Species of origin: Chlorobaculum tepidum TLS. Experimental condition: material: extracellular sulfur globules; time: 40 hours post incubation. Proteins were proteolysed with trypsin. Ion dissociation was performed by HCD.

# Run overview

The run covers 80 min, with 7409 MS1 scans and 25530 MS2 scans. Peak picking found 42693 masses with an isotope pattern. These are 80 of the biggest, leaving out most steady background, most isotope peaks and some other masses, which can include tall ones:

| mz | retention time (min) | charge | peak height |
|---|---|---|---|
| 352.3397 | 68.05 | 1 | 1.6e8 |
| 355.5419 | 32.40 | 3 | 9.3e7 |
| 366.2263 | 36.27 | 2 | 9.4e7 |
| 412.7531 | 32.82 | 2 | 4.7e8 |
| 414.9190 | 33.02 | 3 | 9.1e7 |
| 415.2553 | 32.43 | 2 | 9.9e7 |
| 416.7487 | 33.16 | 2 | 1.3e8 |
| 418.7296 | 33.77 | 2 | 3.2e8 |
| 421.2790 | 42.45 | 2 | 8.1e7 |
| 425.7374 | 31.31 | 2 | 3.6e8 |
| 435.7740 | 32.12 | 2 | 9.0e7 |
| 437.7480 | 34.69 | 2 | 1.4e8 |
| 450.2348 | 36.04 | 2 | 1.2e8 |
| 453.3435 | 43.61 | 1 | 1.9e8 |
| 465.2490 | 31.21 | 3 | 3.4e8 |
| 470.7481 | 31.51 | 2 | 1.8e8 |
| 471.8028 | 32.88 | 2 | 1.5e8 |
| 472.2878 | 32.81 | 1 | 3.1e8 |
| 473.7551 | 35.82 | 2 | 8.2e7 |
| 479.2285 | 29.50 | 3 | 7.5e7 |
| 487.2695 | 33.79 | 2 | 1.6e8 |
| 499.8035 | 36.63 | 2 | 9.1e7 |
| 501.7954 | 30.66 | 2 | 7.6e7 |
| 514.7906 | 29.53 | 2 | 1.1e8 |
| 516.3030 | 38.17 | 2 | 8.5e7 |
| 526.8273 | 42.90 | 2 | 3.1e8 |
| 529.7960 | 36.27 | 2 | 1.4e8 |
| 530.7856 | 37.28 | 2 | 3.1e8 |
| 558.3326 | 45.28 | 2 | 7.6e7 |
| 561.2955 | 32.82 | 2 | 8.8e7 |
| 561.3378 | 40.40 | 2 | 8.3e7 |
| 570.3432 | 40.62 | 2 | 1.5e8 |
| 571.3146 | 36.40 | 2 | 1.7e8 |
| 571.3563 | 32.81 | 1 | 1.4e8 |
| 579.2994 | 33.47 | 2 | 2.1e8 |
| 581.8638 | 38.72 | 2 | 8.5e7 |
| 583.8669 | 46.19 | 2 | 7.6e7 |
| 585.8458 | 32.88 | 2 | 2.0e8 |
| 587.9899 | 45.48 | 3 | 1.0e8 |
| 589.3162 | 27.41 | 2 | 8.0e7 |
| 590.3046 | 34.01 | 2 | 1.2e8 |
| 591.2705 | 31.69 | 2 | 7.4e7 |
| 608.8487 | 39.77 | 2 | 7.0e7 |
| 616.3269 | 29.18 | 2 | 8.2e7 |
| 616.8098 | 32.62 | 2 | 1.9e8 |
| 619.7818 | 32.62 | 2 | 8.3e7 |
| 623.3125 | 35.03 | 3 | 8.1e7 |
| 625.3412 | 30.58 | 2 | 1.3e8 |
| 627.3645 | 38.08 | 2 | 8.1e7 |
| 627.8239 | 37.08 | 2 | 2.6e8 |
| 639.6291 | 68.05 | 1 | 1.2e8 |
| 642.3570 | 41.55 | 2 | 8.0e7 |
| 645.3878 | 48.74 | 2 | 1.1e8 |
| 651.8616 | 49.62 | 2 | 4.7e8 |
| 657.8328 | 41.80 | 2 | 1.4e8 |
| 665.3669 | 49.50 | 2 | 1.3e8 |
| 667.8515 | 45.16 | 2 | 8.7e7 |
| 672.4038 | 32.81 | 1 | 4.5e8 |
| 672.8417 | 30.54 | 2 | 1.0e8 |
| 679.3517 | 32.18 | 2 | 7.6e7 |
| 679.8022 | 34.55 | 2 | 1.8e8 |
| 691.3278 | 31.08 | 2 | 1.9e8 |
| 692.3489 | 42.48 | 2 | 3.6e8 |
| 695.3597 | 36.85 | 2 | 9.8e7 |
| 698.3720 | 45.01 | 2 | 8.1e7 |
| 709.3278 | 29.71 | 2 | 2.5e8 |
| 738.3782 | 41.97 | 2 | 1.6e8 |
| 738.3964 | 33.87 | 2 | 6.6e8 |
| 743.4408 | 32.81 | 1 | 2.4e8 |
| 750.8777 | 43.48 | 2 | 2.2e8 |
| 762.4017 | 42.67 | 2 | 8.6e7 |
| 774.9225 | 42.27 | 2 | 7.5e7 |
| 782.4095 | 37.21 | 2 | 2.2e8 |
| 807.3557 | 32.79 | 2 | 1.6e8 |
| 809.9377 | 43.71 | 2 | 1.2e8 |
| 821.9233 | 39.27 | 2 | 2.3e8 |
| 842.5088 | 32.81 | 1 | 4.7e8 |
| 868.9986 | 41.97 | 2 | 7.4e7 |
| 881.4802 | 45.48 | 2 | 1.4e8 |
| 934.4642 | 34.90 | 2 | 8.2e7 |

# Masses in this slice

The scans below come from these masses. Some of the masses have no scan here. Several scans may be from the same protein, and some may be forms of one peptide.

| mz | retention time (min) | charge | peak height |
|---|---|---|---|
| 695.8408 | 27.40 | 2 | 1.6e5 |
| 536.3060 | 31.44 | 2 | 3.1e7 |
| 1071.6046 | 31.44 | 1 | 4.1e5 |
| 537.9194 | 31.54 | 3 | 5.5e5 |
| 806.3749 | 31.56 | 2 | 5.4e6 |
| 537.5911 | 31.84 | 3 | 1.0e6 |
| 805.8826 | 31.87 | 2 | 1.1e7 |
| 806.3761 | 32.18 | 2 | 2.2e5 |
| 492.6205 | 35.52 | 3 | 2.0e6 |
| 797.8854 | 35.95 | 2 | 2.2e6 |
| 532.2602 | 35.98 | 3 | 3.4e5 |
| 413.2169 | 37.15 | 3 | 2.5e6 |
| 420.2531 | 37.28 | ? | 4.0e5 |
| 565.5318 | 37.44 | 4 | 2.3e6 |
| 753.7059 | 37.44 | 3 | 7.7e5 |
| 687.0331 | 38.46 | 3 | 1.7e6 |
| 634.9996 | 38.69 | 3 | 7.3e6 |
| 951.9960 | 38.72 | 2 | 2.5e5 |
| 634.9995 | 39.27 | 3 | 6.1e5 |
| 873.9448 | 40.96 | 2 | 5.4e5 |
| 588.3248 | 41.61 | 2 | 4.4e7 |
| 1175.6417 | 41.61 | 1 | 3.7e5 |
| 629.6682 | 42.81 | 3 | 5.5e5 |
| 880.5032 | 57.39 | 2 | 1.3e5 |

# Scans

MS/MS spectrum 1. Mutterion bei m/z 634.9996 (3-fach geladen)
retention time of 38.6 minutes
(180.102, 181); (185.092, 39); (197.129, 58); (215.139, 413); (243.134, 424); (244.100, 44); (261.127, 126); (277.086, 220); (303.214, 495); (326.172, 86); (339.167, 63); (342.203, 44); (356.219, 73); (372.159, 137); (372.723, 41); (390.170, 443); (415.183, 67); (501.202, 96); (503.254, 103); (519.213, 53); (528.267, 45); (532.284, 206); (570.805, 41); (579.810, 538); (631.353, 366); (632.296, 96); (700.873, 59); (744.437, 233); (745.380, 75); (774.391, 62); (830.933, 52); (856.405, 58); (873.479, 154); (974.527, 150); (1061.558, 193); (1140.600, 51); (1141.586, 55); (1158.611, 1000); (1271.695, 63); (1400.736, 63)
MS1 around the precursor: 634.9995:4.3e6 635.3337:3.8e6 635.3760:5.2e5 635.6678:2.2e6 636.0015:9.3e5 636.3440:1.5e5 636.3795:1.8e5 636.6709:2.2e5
Fragment assignments:
  1158.61 y10
  579.81 y10++
  303.21 y2
  390.17 int(ELM[Oxidation])
  243.13 b2
  215.14 a2
  631.35 y5
  744.44 y6
  277.09 int(M[Oxidation]E)
  532.28 y4
  1061.56 y9
  873.48 y7
  974.53 y8
  372.16 int(ELM[Oxidation]-H2O)
  261.13 int(LM[Oxidation])
  503.25 b4
  632.30 b5
  745.38 b6
  356.22 b3
  415.18 int(PSTE)
  1400.74 y12
  1271.70 y11
  774.39 y13++
  700.87 y12++
  1141.59 y10-NH3
  519.21 int(ELM[Oxidation]E)
  830.93 y14++
  1140.60 y10-H2O
  528.27 int(PSTEI)
  342.20 int(EIV)
  570.81 y10-H2O++
  372.72 y6++
  185.09 int(PS)
Interpretation: IELM[Oxidation]ELPSTEIVNDKR (confidence 0.99)
Protein: ATP-dependent RNA helicase DeaD (deaD-1, Q8KET5)

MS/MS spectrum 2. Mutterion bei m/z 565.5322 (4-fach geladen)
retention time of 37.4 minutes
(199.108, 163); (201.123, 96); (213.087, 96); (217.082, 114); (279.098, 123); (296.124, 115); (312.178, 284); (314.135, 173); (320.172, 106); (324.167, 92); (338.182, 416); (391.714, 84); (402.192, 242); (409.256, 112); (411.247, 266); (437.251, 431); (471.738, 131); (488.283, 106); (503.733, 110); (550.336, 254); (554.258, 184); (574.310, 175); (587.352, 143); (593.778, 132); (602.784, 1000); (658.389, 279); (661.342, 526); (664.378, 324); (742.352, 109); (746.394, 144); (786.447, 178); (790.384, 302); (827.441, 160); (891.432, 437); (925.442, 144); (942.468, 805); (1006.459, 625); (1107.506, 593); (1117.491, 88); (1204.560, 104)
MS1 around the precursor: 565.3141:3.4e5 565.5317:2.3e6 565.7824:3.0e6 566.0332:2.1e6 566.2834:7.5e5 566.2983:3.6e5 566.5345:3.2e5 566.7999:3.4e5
Fragment assignments:
  602.78 y10++
  942.47 b8
  1006.46 y8
  1107.51 y9
  661.34 y5
  891.43 y7
  437.25 b4
  338.18 b3
  664.38 b6
  790.38 y6
  312.18 y2
  411.25 y3
  550.34 b5
  402.19 y10+++
  554.26 y9++
  574.31 y4
  314.14 int(PTD)
  199.11 int(PT)
  827.44 b7
  925.44 b8-NH3
  593.78 y10-H2O++
  471.74 b8++
  279.10 int(YD)
  296.12 int(PTD-H2O)
  217.08 int(TD)
  409.26 a4
  503.73 y8++
  320.17 b3-H2O
  1204.56 y10
  201.12 b2
  324.17 int(SHV)
Interpretation: ISHVINYDIPTDTESYVHR (confidence 0.99)
Protein: ATP-dependent RNA helicase DeaD (deaD-1, Q8KET5)

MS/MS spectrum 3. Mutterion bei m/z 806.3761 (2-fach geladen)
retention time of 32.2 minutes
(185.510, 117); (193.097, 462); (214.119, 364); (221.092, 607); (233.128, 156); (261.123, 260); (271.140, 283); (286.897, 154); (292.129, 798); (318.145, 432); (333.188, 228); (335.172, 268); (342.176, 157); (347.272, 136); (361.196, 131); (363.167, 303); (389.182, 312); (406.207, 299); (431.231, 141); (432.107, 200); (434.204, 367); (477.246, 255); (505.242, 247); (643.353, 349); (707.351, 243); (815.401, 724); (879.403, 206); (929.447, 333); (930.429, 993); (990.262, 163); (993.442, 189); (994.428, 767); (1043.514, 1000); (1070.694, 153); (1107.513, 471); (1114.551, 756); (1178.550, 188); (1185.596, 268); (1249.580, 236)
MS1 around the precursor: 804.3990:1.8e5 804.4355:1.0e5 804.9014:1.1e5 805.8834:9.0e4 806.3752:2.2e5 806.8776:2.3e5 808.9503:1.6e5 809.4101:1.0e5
Fragment assignments:
  1043.51 y10-CH4SO
  930.43 y9-CH4SO
  292.13 b3
  994.43 y9
  1114.55 y11-CH4SO
  815.40 y8-CH4SO
  221.09 b2
  1107.51 y10
  193.10 a2
  434.20 b5
  214.12 int(AAA)
  643.35 y6-CH4SO
  363.17 b4
  406.21 a5
  1185.60 y12-CH4SO
  335.17 a4
  477.25 a6
  505.24 b6
  707.35 y6
  1249.58 y12
  333.19 y3
  879.40 y8
  1178.55 y11
Interpretation: GYAAAALN[Deamidated]GDM[Oxidation]VQSAR (confidence 0.98)
Protein: ATP-dependent RNA helicase DeaD (deaD-1, Q8KET5)

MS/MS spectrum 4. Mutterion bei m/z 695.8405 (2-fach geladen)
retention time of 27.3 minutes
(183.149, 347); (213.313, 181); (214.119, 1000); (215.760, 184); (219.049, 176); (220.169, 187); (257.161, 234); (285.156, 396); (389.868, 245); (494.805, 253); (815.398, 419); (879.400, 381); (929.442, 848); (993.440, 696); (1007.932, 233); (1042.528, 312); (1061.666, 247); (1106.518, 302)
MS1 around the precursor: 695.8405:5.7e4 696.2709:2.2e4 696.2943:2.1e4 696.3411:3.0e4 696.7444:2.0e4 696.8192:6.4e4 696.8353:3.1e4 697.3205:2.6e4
Fragment assignments:
  214.12 b3
  929.44 y9-CH4SO
  993.44 y9
  815.40 y8-CH4SO
  285.16 b4
  879.40 y8
  1042.53 y10-CH4SO
  1106.52 y10
  257.16 a4
Interpretation: AAAALNGDM[Oxidation]VQSAR (confidence 0.90)
Protein: ATP-dependent RNA helicase DeaD (deaD-1, Q8KET5)

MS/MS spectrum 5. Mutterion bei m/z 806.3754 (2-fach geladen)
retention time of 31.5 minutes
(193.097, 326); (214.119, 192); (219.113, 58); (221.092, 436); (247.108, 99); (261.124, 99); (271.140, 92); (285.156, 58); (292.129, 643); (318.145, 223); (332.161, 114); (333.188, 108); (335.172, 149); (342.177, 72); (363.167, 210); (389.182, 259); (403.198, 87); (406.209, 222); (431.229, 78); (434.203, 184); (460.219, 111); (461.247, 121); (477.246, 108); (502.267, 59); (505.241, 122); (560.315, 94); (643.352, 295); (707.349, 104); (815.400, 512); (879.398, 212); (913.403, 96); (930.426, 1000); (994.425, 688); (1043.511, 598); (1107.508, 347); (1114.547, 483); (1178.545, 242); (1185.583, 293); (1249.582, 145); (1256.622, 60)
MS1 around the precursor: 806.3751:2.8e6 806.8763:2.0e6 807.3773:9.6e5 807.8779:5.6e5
The same precursor as scan 3. Recurring here: scan 3's b6, y3, y6, y8, y9, y10, y11 and y12.
Fragment assignments:
  930.43 y9-CH4SO
  994.43 y9
  292.13 b3
  1043.51 y10-CH4SO
  815.40 y8-CH4SO
  1114.55 y11-CH4SO
  221.09 b2
  1107.51 y10
  193.10 a2
  643.35 y6-CH4SO
  1185.58 y12-CH4SO
  1178.55 y11
  406.21 a5
  879.40 y8
  363.17 b4
  214.12 int(AAA)
  434.20 b5
  335.17 a4
  1249.58 y12
  505.24 b6
  461.25 y4
  477.25 a6
  333.19 y3
  707.35 y6
  560.32 y5
  1256.62 y13-CH4SO
  285.16 int(AAAA)
Interpretation: GYAAAALN[Deamidated]GDM[Oxidation]VQSAR (confidence 0.99)
Protein: ATP-dependent RNA helicase DeaD (deaD-1, Q8KET5)

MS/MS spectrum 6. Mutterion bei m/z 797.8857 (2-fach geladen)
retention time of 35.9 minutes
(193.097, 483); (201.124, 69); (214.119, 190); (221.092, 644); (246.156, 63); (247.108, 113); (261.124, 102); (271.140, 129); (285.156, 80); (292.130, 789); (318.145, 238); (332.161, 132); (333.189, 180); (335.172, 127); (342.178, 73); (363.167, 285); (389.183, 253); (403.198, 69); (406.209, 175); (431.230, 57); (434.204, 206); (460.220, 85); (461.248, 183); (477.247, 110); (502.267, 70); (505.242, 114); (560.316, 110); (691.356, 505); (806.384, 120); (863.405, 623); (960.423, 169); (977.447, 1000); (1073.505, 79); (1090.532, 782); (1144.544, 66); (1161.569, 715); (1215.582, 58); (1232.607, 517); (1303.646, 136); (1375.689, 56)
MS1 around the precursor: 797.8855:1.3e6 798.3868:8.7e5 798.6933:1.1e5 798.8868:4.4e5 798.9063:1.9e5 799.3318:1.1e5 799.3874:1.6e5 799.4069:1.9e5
Relative to scan 5, the neutral mass is about 16.98 Da lighter. The peaks in common include that scan's b2, b3, b4, b5, b6, y3, y4 and y5. Moved by the same mass: that scan's y9 to 977.45, y10 to 1090.53, y11 to 1161.57, y12 to 1232.61.
Fragment assignments:
  977.45 y9
  292.13 b3
  1090.53 y10
  1161.57 y11
  221.09 b2
  863.41 y8
  1232.61 y12
  691.36 y6
  193.10 a2
  363.17 b4
  434.20 b5
  214.12 int(AAA)
  461.25 y4
  333.19 y3
  406.21 a5
  960.42 y9-NH3
  1303.65 y13
  335.17 a4
  806.38 y7
  505.24 b6
  560.32 y5
  477.25 a6
  285.16 int(LNG)
  1073.51 y10-NH3
  1144.54 y11-NH3
  246.16 y2
  1215.58 y12-NH3
Interpretation: GYAAAALNGDMVQSAR (confidence 0.99)
Protein: ATP-dependent RNA helicase DeaD (deaD-1, Q8KET5)

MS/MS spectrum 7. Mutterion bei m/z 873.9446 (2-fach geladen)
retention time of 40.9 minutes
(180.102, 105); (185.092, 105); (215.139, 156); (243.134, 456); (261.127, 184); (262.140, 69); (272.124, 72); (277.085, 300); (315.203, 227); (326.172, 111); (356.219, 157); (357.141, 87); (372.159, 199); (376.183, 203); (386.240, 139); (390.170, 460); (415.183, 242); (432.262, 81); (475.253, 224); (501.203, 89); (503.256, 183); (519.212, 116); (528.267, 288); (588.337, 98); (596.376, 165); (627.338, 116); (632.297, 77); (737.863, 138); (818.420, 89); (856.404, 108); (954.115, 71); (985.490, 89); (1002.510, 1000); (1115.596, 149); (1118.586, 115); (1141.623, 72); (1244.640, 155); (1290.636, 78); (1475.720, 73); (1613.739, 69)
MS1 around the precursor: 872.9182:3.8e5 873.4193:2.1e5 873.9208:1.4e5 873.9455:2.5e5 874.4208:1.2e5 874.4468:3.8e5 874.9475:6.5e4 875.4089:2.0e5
Compared with scan 1, the neutral mass is about 156.10 Da lighter. Recurring here: scan 1's b2, b3, b4 and b5. Shifted by that mass: that scan's y4 to 376.18 (y3 here), y5 to 475.25 (y4 here), y6 to 588.34 (y5 here), y8 to 818.42 (y7 here), y10 to 1002.51 (y9 here).
Fragment assignments:
  1002.51 y9
  390.17 int(ELM[Oxidation])
  243.13 b2
  277.09 int(M[Oxidation]E)
  528.27 int(PSTEI)
  415.18 int(PSTE)
  475.25 y4
  376.18 y3
  372.16 int(ELM[Oxidation]-H2O)
  261.13 int(LM[Oxidation])
  503.26 b4
  356.22 b3
  215.14 a2
  1244.64 y11
  1115.60 y10
  519.21 int(ELM[Oxidation]E)
  627.34 int(PSTEIV)
  185.09 int(PS)
  588.34 y5
  818.42 y7
  985.49 y9-NH3
  632.30 b5
  262.14 y2
Interpretation: IELM[Oxidation]ELPSTEIVNDK (confidence 0.99)
Protein: ATP-dependent RNA helicase DeaD (deaD-1, Q8KET5)

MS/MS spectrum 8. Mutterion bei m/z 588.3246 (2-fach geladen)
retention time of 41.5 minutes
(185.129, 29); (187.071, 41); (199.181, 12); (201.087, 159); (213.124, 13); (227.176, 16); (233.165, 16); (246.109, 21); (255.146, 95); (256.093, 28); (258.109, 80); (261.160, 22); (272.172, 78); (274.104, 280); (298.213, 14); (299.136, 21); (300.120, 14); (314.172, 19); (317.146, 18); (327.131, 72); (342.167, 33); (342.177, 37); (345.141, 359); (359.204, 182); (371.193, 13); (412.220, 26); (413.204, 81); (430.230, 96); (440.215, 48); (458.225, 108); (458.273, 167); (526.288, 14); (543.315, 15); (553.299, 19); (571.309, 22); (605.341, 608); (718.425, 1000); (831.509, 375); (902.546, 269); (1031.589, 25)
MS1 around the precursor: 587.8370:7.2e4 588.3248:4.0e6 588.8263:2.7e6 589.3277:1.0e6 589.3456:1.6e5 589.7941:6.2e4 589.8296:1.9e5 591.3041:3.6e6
Fragment assignments:
  718.43 y6
  605.34 y5
  831.51 y7
  345.14 b4
  274.10 b3
  902.55 y8
  359.20 y3
  458.27 y4
  201.09 int(EA)
  458.23 b5
  430.23 a5
  255.15 y2-NH3
  258.11 int(GEA)
  272.17 y2
  327.13 b4-H2O
  440.22 b5-H2O
  187.07 int(GE)
  342.18 y3-NH3
  185.13 int(AI)
  256.09 b3-H2O
  1031.59 y9
  261.16 int(LF)
  571.31 b6
  246.11 a3
  314.17 int(EAI)
  553.30 b6-H2O
  317.15 a4
  233.17 int(LF-CO)
  227.18 int(IL)
  543.32 a6
  298.21 int(AIL)
  371.19 int(GEAI)
  199.18 int(IL-CO)
Interpretation: SGEAILFVSPR (confidence 0.99)
Protein: ATP-dependent RNA helicase DeaD (deaD-1, Q8KET5)

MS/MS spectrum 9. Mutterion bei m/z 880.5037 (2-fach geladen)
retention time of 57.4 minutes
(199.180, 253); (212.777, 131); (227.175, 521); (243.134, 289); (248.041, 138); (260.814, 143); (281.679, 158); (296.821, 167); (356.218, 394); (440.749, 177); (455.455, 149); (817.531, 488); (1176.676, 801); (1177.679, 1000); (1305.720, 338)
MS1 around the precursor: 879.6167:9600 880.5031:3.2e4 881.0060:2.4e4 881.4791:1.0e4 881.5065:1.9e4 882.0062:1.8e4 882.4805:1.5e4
Fragment assignments:
  1177.68 y10 M+1
  1176.68 y10
  227.18 b2
  817.53 y7
  356.22 b3
  1305.72 y11
  243.13 int(LE)
  199.18 a2
Interpretation: ILEVEPFDGIIIFVR (confidence 0.90)
Protein: ATP-dependent RNA helicase DeaD (deaD-1, Q8KET5)

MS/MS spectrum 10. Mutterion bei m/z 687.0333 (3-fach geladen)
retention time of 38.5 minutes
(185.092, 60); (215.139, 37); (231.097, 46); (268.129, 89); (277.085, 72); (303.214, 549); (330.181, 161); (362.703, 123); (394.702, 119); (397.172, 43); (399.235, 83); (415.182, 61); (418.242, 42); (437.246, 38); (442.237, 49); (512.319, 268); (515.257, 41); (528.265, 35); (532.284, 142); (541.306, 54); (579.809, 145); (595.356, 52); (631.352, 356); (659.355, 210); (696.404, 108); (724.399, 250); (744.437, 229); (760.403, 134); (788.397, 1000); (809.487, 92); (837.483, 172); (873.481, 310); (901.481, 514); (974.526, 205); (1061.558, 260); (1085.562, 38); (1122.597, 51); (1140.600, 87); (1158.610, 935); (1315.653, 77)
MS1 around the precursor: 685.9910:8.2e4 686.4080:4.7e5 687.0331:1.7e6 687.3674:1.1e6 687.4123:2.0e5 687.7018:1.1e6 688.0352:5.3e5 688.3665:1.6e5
Against scan 1, the neutral mass is about 156.10 Da heavier. Recurring here: scan 1's y4, y5, y6, y7, y8, y9, y10 and y10++. Moved by the same mass: scan 1's b2 to 399.24 (b3 here), b3 to 512.32 (b4 here), b4 to 659.36 (b5 here), b5 to 788.40 (b6 here), b6 to 901.48 (b7 here).
Fragment assignments:
  788.40 b6
  1158.61 y10
  303.21 y2
  901.48 b7
  631.35 y5
  873.48 y7
  512.32 b4
  1061.56 y9
  724.40 b6-CH4SO
  744.44 y6
  659.36 b5
  974.53 y8
  837.48 b7-CH4SO
  330.18 b5++
  579.81 y10++
  532.28 y4
  760.40 a6
  394.70 b6++
  1140.60 y10-H2O
  399.24 b3
  1315.65 b11
  277.09 int(M[Oxidation]E)
  415.18 int(PSTE)
  185.09 int(PS)
  595.36 b5-CH4SO
  442.24 b7-H2O++
  231.10 int(TE)
  418.24 y3
  515.26 y4-NH3
  1085.56 b9
  437.25 y7++
  528.27 int(PSTEI)
Interpretation: RIELM[Oxidation]ELPSTEIVNDKR (confidence 0.99)
Protein: ATP-dependent RNA helicase DeaD (deaD-1, Q8KET5)

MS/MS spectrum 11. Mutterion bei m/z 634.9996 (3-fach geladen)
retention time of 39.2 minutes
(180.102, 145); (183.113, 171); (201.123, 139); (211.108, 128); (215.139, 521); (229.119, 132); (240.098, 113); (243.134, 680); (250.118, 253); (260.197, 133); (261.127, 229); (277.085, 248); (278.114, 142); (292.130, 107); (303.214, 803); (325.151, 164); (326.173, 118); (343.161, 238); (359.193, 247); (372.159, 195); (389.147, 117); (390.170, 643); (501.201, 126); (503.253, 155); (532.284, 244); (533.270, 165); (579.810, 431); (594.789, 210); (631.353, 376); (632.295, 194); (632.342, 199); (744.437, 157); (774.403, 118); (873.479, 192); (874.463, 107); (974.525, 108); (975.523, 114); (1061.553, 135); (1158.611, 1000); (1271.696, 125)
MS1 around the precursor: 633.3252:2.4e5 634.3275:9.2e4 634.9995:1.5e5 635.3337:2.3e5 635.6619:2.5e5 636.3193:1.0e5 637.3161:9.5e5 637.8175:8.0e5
The same precursor as scan 1. Recurring here: that scan's y5, y6, y7, y8, y9, y10, y10++ and y11.
Fragment assignments:
  1158.61 y10
  303.21 y2
  243.13 b2
  390.17 int(ELM[Oxidation])
  215.14 a2
  579.81 y10++
  631.35 y5
  277.09 int(M[Oxidation]E)
  532.28 y4
  261.13 int(LM[Oxidation])
  372.16 int(ELM[Oxidation]-H2O)
  632.30 b5
  873.48 y7
  744.44 y6
  503.25 b4
  1061.55 y9
  1271.70 y11
  975.52 y8 M+1
  974.53 y8
Interpretation: IELM[Oxidation]ELPSTEIVNDKR (confidence 0.99)
Protein: ATP-dependent RNA helicase DeaD (deaD-1, Q8KET5)

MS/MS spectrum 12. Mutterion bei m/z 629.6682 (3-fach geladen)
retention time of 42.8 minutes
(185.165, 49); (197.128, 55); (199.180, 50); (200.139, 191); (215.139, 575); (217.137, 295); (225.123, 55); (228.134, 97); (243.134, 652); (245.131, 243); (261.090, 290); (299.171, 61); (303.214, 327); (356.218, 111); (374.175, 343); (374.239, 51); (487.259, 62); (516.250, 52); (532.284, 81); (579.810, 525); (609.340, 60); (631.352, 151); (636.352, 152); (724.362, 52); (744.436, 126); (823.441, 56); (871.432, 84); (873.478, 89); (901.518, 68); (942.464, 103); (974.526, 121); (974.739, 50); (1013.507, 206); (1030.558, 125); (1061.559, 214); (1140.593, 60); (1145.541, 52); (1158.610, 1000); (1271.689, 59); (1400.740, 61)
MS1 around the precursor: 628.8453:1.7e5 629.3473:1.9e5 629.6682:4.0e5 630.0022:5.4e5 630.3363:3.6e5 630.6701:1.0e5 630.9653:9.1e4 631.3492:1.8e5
Against scan 1, the neutral mass is about 15.99 Da lighter. Recurring here: scan 1's y6, y7, y8, y9, y10, y10++, y11 and y12. Shifted by that mass: that scan's b4 to 487.26.
Fragment assignments:
  1158.61 y10
  243.13 b2
  215.14 a2
  579.81 y10++
  374.18 int(ELM)
  303.21 y2
  217.14 int(LM-CO)
  261.09 int(ME)
  245.13 int(LM)
  1061.56 y9
  636.35 y11++
  631.35 y5
  744.44 y6
  974.53 y8
  356.22 b3
  873.48 y7
  532.28 y4
  487.26 b4
  1400.74 y12
  1140.59 y10-H2O
  1271.69 y11
  225.12 b2-H2O
Interpretation: IELMELPSTEIVNDKR (confidence 0.99)
Protein: ATP-dependent RNA helicase DeaD (deaD-1, Q8KET5)

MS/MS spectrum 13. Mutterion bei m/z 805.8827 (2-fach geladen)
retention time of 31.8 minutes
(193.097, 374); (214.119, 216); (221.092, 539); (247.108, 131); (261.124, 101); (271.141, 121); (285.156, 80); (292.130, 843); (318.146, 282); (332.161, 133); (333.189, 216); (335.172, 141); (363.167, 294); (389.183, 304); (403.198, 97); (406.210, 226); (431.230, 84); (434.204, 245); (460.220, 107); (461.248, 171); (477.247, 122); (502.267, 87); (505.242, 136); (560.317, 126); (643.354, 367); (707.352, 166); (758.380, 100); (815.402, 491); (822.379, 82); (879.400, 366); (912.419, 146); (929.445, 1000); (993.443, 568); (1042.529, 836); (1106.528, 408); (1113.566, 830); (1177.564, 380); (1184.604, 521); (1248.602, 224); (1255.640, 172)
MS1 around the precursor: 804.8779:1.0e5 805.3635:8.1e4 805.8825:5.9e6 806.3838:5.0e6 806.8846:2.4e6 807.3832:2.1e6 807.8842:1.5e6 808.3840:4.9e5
Compared with scan 5, the neutral mass is about 0.99 Da lighter. The peaks in common include that scan's b4, b5, b6, y3, y4, y5, y6 and y8. Moved by the same mass: scan 5's y9 to 993.44, y10 to 1106.53, y11 to 1177.56, y12 to 1248.60.
Fragment assignments:
  929.45 y9-CH4SO
  292.13 b3
  1042.53 y10-CH4SO
  1113.57 y11-CH4SO
  993.44 y9
  221.09 b2
  1184.60 y12-CH4SO
  815.40 y8-CH4SO
  1106.53 y10
  1177.56 y11
  193.10 a2
  643.35 y6-CH4SO
  879.40 y8
  363.17 b4
  434.20 b5
  406.21 a5
  1248.60 y12
  333.19 y3
  214.12 int(AAA)
  1255.64 y13-CH4SO
  461.25 y4
  707.35 y6
  335.17 a4
  505.24 b6
  560.32 y5
  477.25 a6
  758.38 y7-CH4SO
  822.38 y7
  285.16 int(LNG)
Interpretation: GYAAAALNGDM[Oxidation]VQSAR (confidence 0.99)
Protein: ATP-dependent RNA helicase DeaD (deaD-1, Q8KET5)

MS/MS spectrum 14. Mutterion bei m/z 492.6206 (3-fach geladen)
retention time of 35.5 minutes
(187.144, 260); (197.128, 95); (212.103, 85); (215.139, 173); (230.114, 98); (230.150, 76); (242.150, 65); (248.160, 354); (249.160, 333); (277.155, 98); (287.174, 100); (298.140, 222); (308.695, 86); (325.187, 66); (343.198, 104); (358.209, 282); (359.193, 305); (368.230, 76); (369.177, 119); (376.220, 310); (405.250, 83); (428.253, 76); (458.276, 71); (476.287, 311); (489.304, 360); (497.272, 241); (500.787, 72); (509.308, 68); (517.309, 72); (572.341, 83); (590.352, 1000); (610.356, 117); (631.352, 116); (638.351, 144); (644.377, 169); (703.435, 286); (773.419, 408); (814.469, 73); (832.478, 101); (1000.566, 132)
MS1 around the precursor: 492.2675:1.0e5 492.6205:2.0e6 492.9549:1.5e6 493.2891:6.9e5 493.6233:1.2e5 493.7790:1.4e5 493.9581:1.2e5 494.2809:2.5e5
Fragment assignments:
  590.35 y5
  773.42 b7
  489.30 y4
  248.16 y2
  249.16 a2
  476.29 b4
  376.22 y3
  359.19 y3-NH3
  703.44 y6
  358.21 y3-H2O
  187.14 int(IT-CO)
  298.14 int(PAE)
  215.14 int(IT)
  644.38 b6
  1000.57 y9
  369.18 int(APAE)
  343.20 int(TIQ)
  832.48 y7
  287.17 b5++
  277.16 b2
  230.11 int(QT)
  197.13 int(IT-H2O)
  212.10 int(QT-H2O)
  405.25 b3
  572.34 y5-H2O
  230.15 y2-H2O
  368.23 int(KAPA)
  814.47 y7-H2O
  500.79 y9++
  458.28 b4-H2O
  325.19 int(TIQ-H2O)
  242.15 int(IQ)
Interpretation: YLKAPAEITIQTK (confidence 0.99)
Protein: ATP-dependent RNA helicase DeaD (deaD-1, Q8KET5)

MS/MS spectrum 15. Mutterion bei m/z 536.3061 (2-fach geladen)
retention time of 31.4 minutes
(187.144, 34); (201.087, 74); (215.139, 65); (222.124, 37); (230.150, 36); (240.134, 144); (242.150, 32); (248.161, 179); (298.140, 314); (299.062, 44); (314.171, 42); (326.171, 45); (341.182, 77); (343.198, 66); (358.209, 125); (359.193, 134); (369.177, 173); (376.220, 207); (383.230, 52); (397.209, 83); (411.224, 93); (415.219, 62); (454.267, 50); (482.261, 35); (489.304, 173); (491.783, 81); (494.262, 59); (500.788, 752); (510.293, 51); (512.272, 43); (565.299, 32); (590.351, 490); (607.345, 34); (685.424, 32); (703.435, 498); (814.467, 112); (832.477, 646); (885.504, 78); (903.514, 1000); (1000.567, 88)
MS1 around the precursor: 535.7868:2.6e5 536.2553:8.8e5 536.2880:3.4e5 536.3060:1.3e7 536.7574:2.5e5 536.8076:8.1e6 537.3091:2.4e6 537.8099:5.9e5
Compared with scan 14, the neutral mass is about 404.24 Da lighter. Recurring here: scan 14's y2, y3, y4, y5, y6, y7, y9 and y9++. Moved by the same mass: scan 14's b6 to 240.13 (b3 here), b7 to 369.18 (b4 here).
Fragment assignments:
  903.51 y8
  500.79 y9++
  832.48 y7
  703.44 y6
  590.35 y5
  298.14 int(PAE)
  376.22 y3
  248.16 y2
  369.18 b4
  489.30 y4
  240.13 b3
  359.19 y3-NH3
  358.21 y3-H2O
  814.47 y7-H2O
  411.22 int(PAEI)
  1000.57 y9
  491.78 y9-H2O++
  885.50 y8-H2O
  341.18 a4
  201.09 int(AE)
  343.20 int(TIQ)
  215.14 int(IT)
  415.22 int(AEIT)
  454.27 a5
  512.27 int(PAEIT)
  314.17 int(AEI)
  222.12 b3-H2O
  230.15 y2-H2O
  482.26 b5
  187.14 int(IT-CO)
  565.30 b6-H2O
  685.42 y6-H2O
  242.15 int(IQ)
Interpretation: APAEITIQTK (confidence 0.99)
Protein: ATP-dependent RNA helicase DeaD (deaD-1, Q8KET5)

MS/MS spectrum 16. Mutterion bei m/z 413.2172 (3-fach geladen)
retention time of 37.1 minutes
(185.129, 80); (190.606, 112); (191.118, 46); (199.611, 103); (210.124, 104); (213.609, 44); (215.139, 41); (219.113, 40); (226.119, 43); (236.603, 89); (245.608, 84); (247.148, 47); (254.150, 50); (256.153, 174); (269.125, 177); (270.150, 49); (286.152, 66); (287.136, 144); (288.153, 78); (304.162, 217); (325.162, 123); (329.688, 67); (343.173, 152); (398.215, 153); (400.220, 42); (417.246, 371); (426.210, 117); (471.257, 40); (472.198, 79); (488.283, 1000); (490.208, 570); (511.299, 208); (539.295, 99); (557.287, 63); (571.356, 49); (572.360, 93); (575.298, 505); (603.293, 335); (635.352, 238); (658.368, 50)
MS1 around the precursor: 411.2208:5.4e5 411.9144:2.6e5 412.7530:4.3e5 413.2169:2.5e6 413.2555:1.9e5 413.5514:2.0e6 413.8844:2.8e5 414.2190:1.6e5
Fragment assignments:
  488.28 y4
  490.21 b4
  575.30 a5
  417.25 y3
  603.29 b5
  635.35 y5
  304.16 y2
  269.13 b2-NH3
  343.17 b3
  287.14 y2-NH3
  325.16 b3-H2O
  426.21 b4-CH4SO
  539.30 b5-CH4SO
  236.60 b4-H2O++
  245.61 b4++
  185.13 int(AI)
  472.20 b4-H2O
  286.15 b2
  191.12 int(FA-CO)
  400.22 y3-NH3
  471.26 y4-NH3
  219.11 int(FA)
Interpretation: ERGM[Oxidation]LFAIER (confidence 0.99)
Protein: ATP-dependent RNA helicase DeaD (deaD-1, Q8KET5)

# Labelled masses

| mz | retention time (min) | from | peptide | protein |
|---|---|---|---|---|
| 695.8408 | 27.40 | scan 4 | AAAALNGDM[Oxidation]VQSAR | deaD-1 |
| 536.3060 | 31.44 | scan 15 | APAEITIQTK | deaD-1 |
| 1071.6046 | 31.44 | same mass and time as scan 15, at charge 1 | APAEITIQTK | deaD-1 |
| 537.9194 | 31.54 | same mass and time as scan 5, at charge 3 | GYAAAALN[Deamidated]GDM[Oxidation]VQSAR | deaD-1 |
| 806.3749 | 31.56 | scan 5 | GYAAAALN[Deamidated]GDM[Oxidation]VQSAR | deaD-1 |
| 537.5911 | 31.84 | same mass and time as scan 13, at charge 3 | GYAAAALNGDM[Oxidation]VQSAR | deaD-1 |
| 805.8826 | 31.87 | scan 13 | GYAAAALNGDM[Oxidation]VQSAR | deaD-1 |
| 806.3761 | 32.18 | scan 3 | GYAAAALN[Deamidated]GDM[Oxidation]VQSAR | deaD-1 |
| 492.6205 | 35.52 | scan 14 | YLKAPAEITIQTK | deaD-1 |
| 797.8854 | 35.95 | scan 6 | GYAAAALNGDMVQSAR | deaD-1 |
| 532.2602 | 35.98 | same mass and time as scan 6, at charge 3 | GYAAAALNGDMVQSAR | deaD-1 |
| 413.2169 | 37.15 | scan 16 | ERGM[Oxidation]LFAIER | deaD-1 |
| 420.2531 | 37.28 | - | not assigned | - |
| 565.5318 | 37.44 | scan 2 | ISHVINYDIPTDTESYVHR | deaD-1 |
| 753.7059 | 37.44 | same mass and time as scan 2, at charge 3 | ISHVINYDIPTDTESYVHR | deaD-1 |
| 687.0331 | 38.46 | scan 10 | RIELM[Oxidation]ELPSTEIVNDKR | deaD-1 |
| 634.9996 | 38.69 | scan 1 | IELM[Oxidation]ELPSTEIVNDKR | deaD-1 |
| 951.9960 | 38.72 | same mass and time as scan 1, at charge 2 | IELM[Oxidation]ELPSTEIVNDKR | deaD-1 |
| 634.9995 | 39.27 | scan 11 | IELM[Oxidation]ELPSTEIVNDKR | deaD-1 |
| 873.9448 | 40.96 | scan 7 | IELM[Oxidation]ELPSTEIVNDK | deaD-1 |
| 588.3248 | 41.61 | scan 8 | SGEAILFVSPR | deaD-1 |
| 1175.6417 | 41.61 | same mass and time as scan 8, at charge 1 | SGEAILFVSPR | deaD-1 |
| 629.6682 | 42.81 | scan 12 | IELMELPSTEIVNDKR | deaD-1 |
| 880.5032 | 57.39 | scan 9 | ILEVEPFDGIIIFVR | deaD-1 |

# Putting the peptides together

- Scans 1, 2, 3, 4, 5, 6, 7, 8, 9, 10, 11, 12, 13, 14, 15 and 16: 11 peptides of ATP-dependent RNA helicase DeaD (deaD-1, Q8KET5). These scans cover residues 222-234, 260-274, 290-305, 335-353, 363-383 and 388-404 of its 657 residues.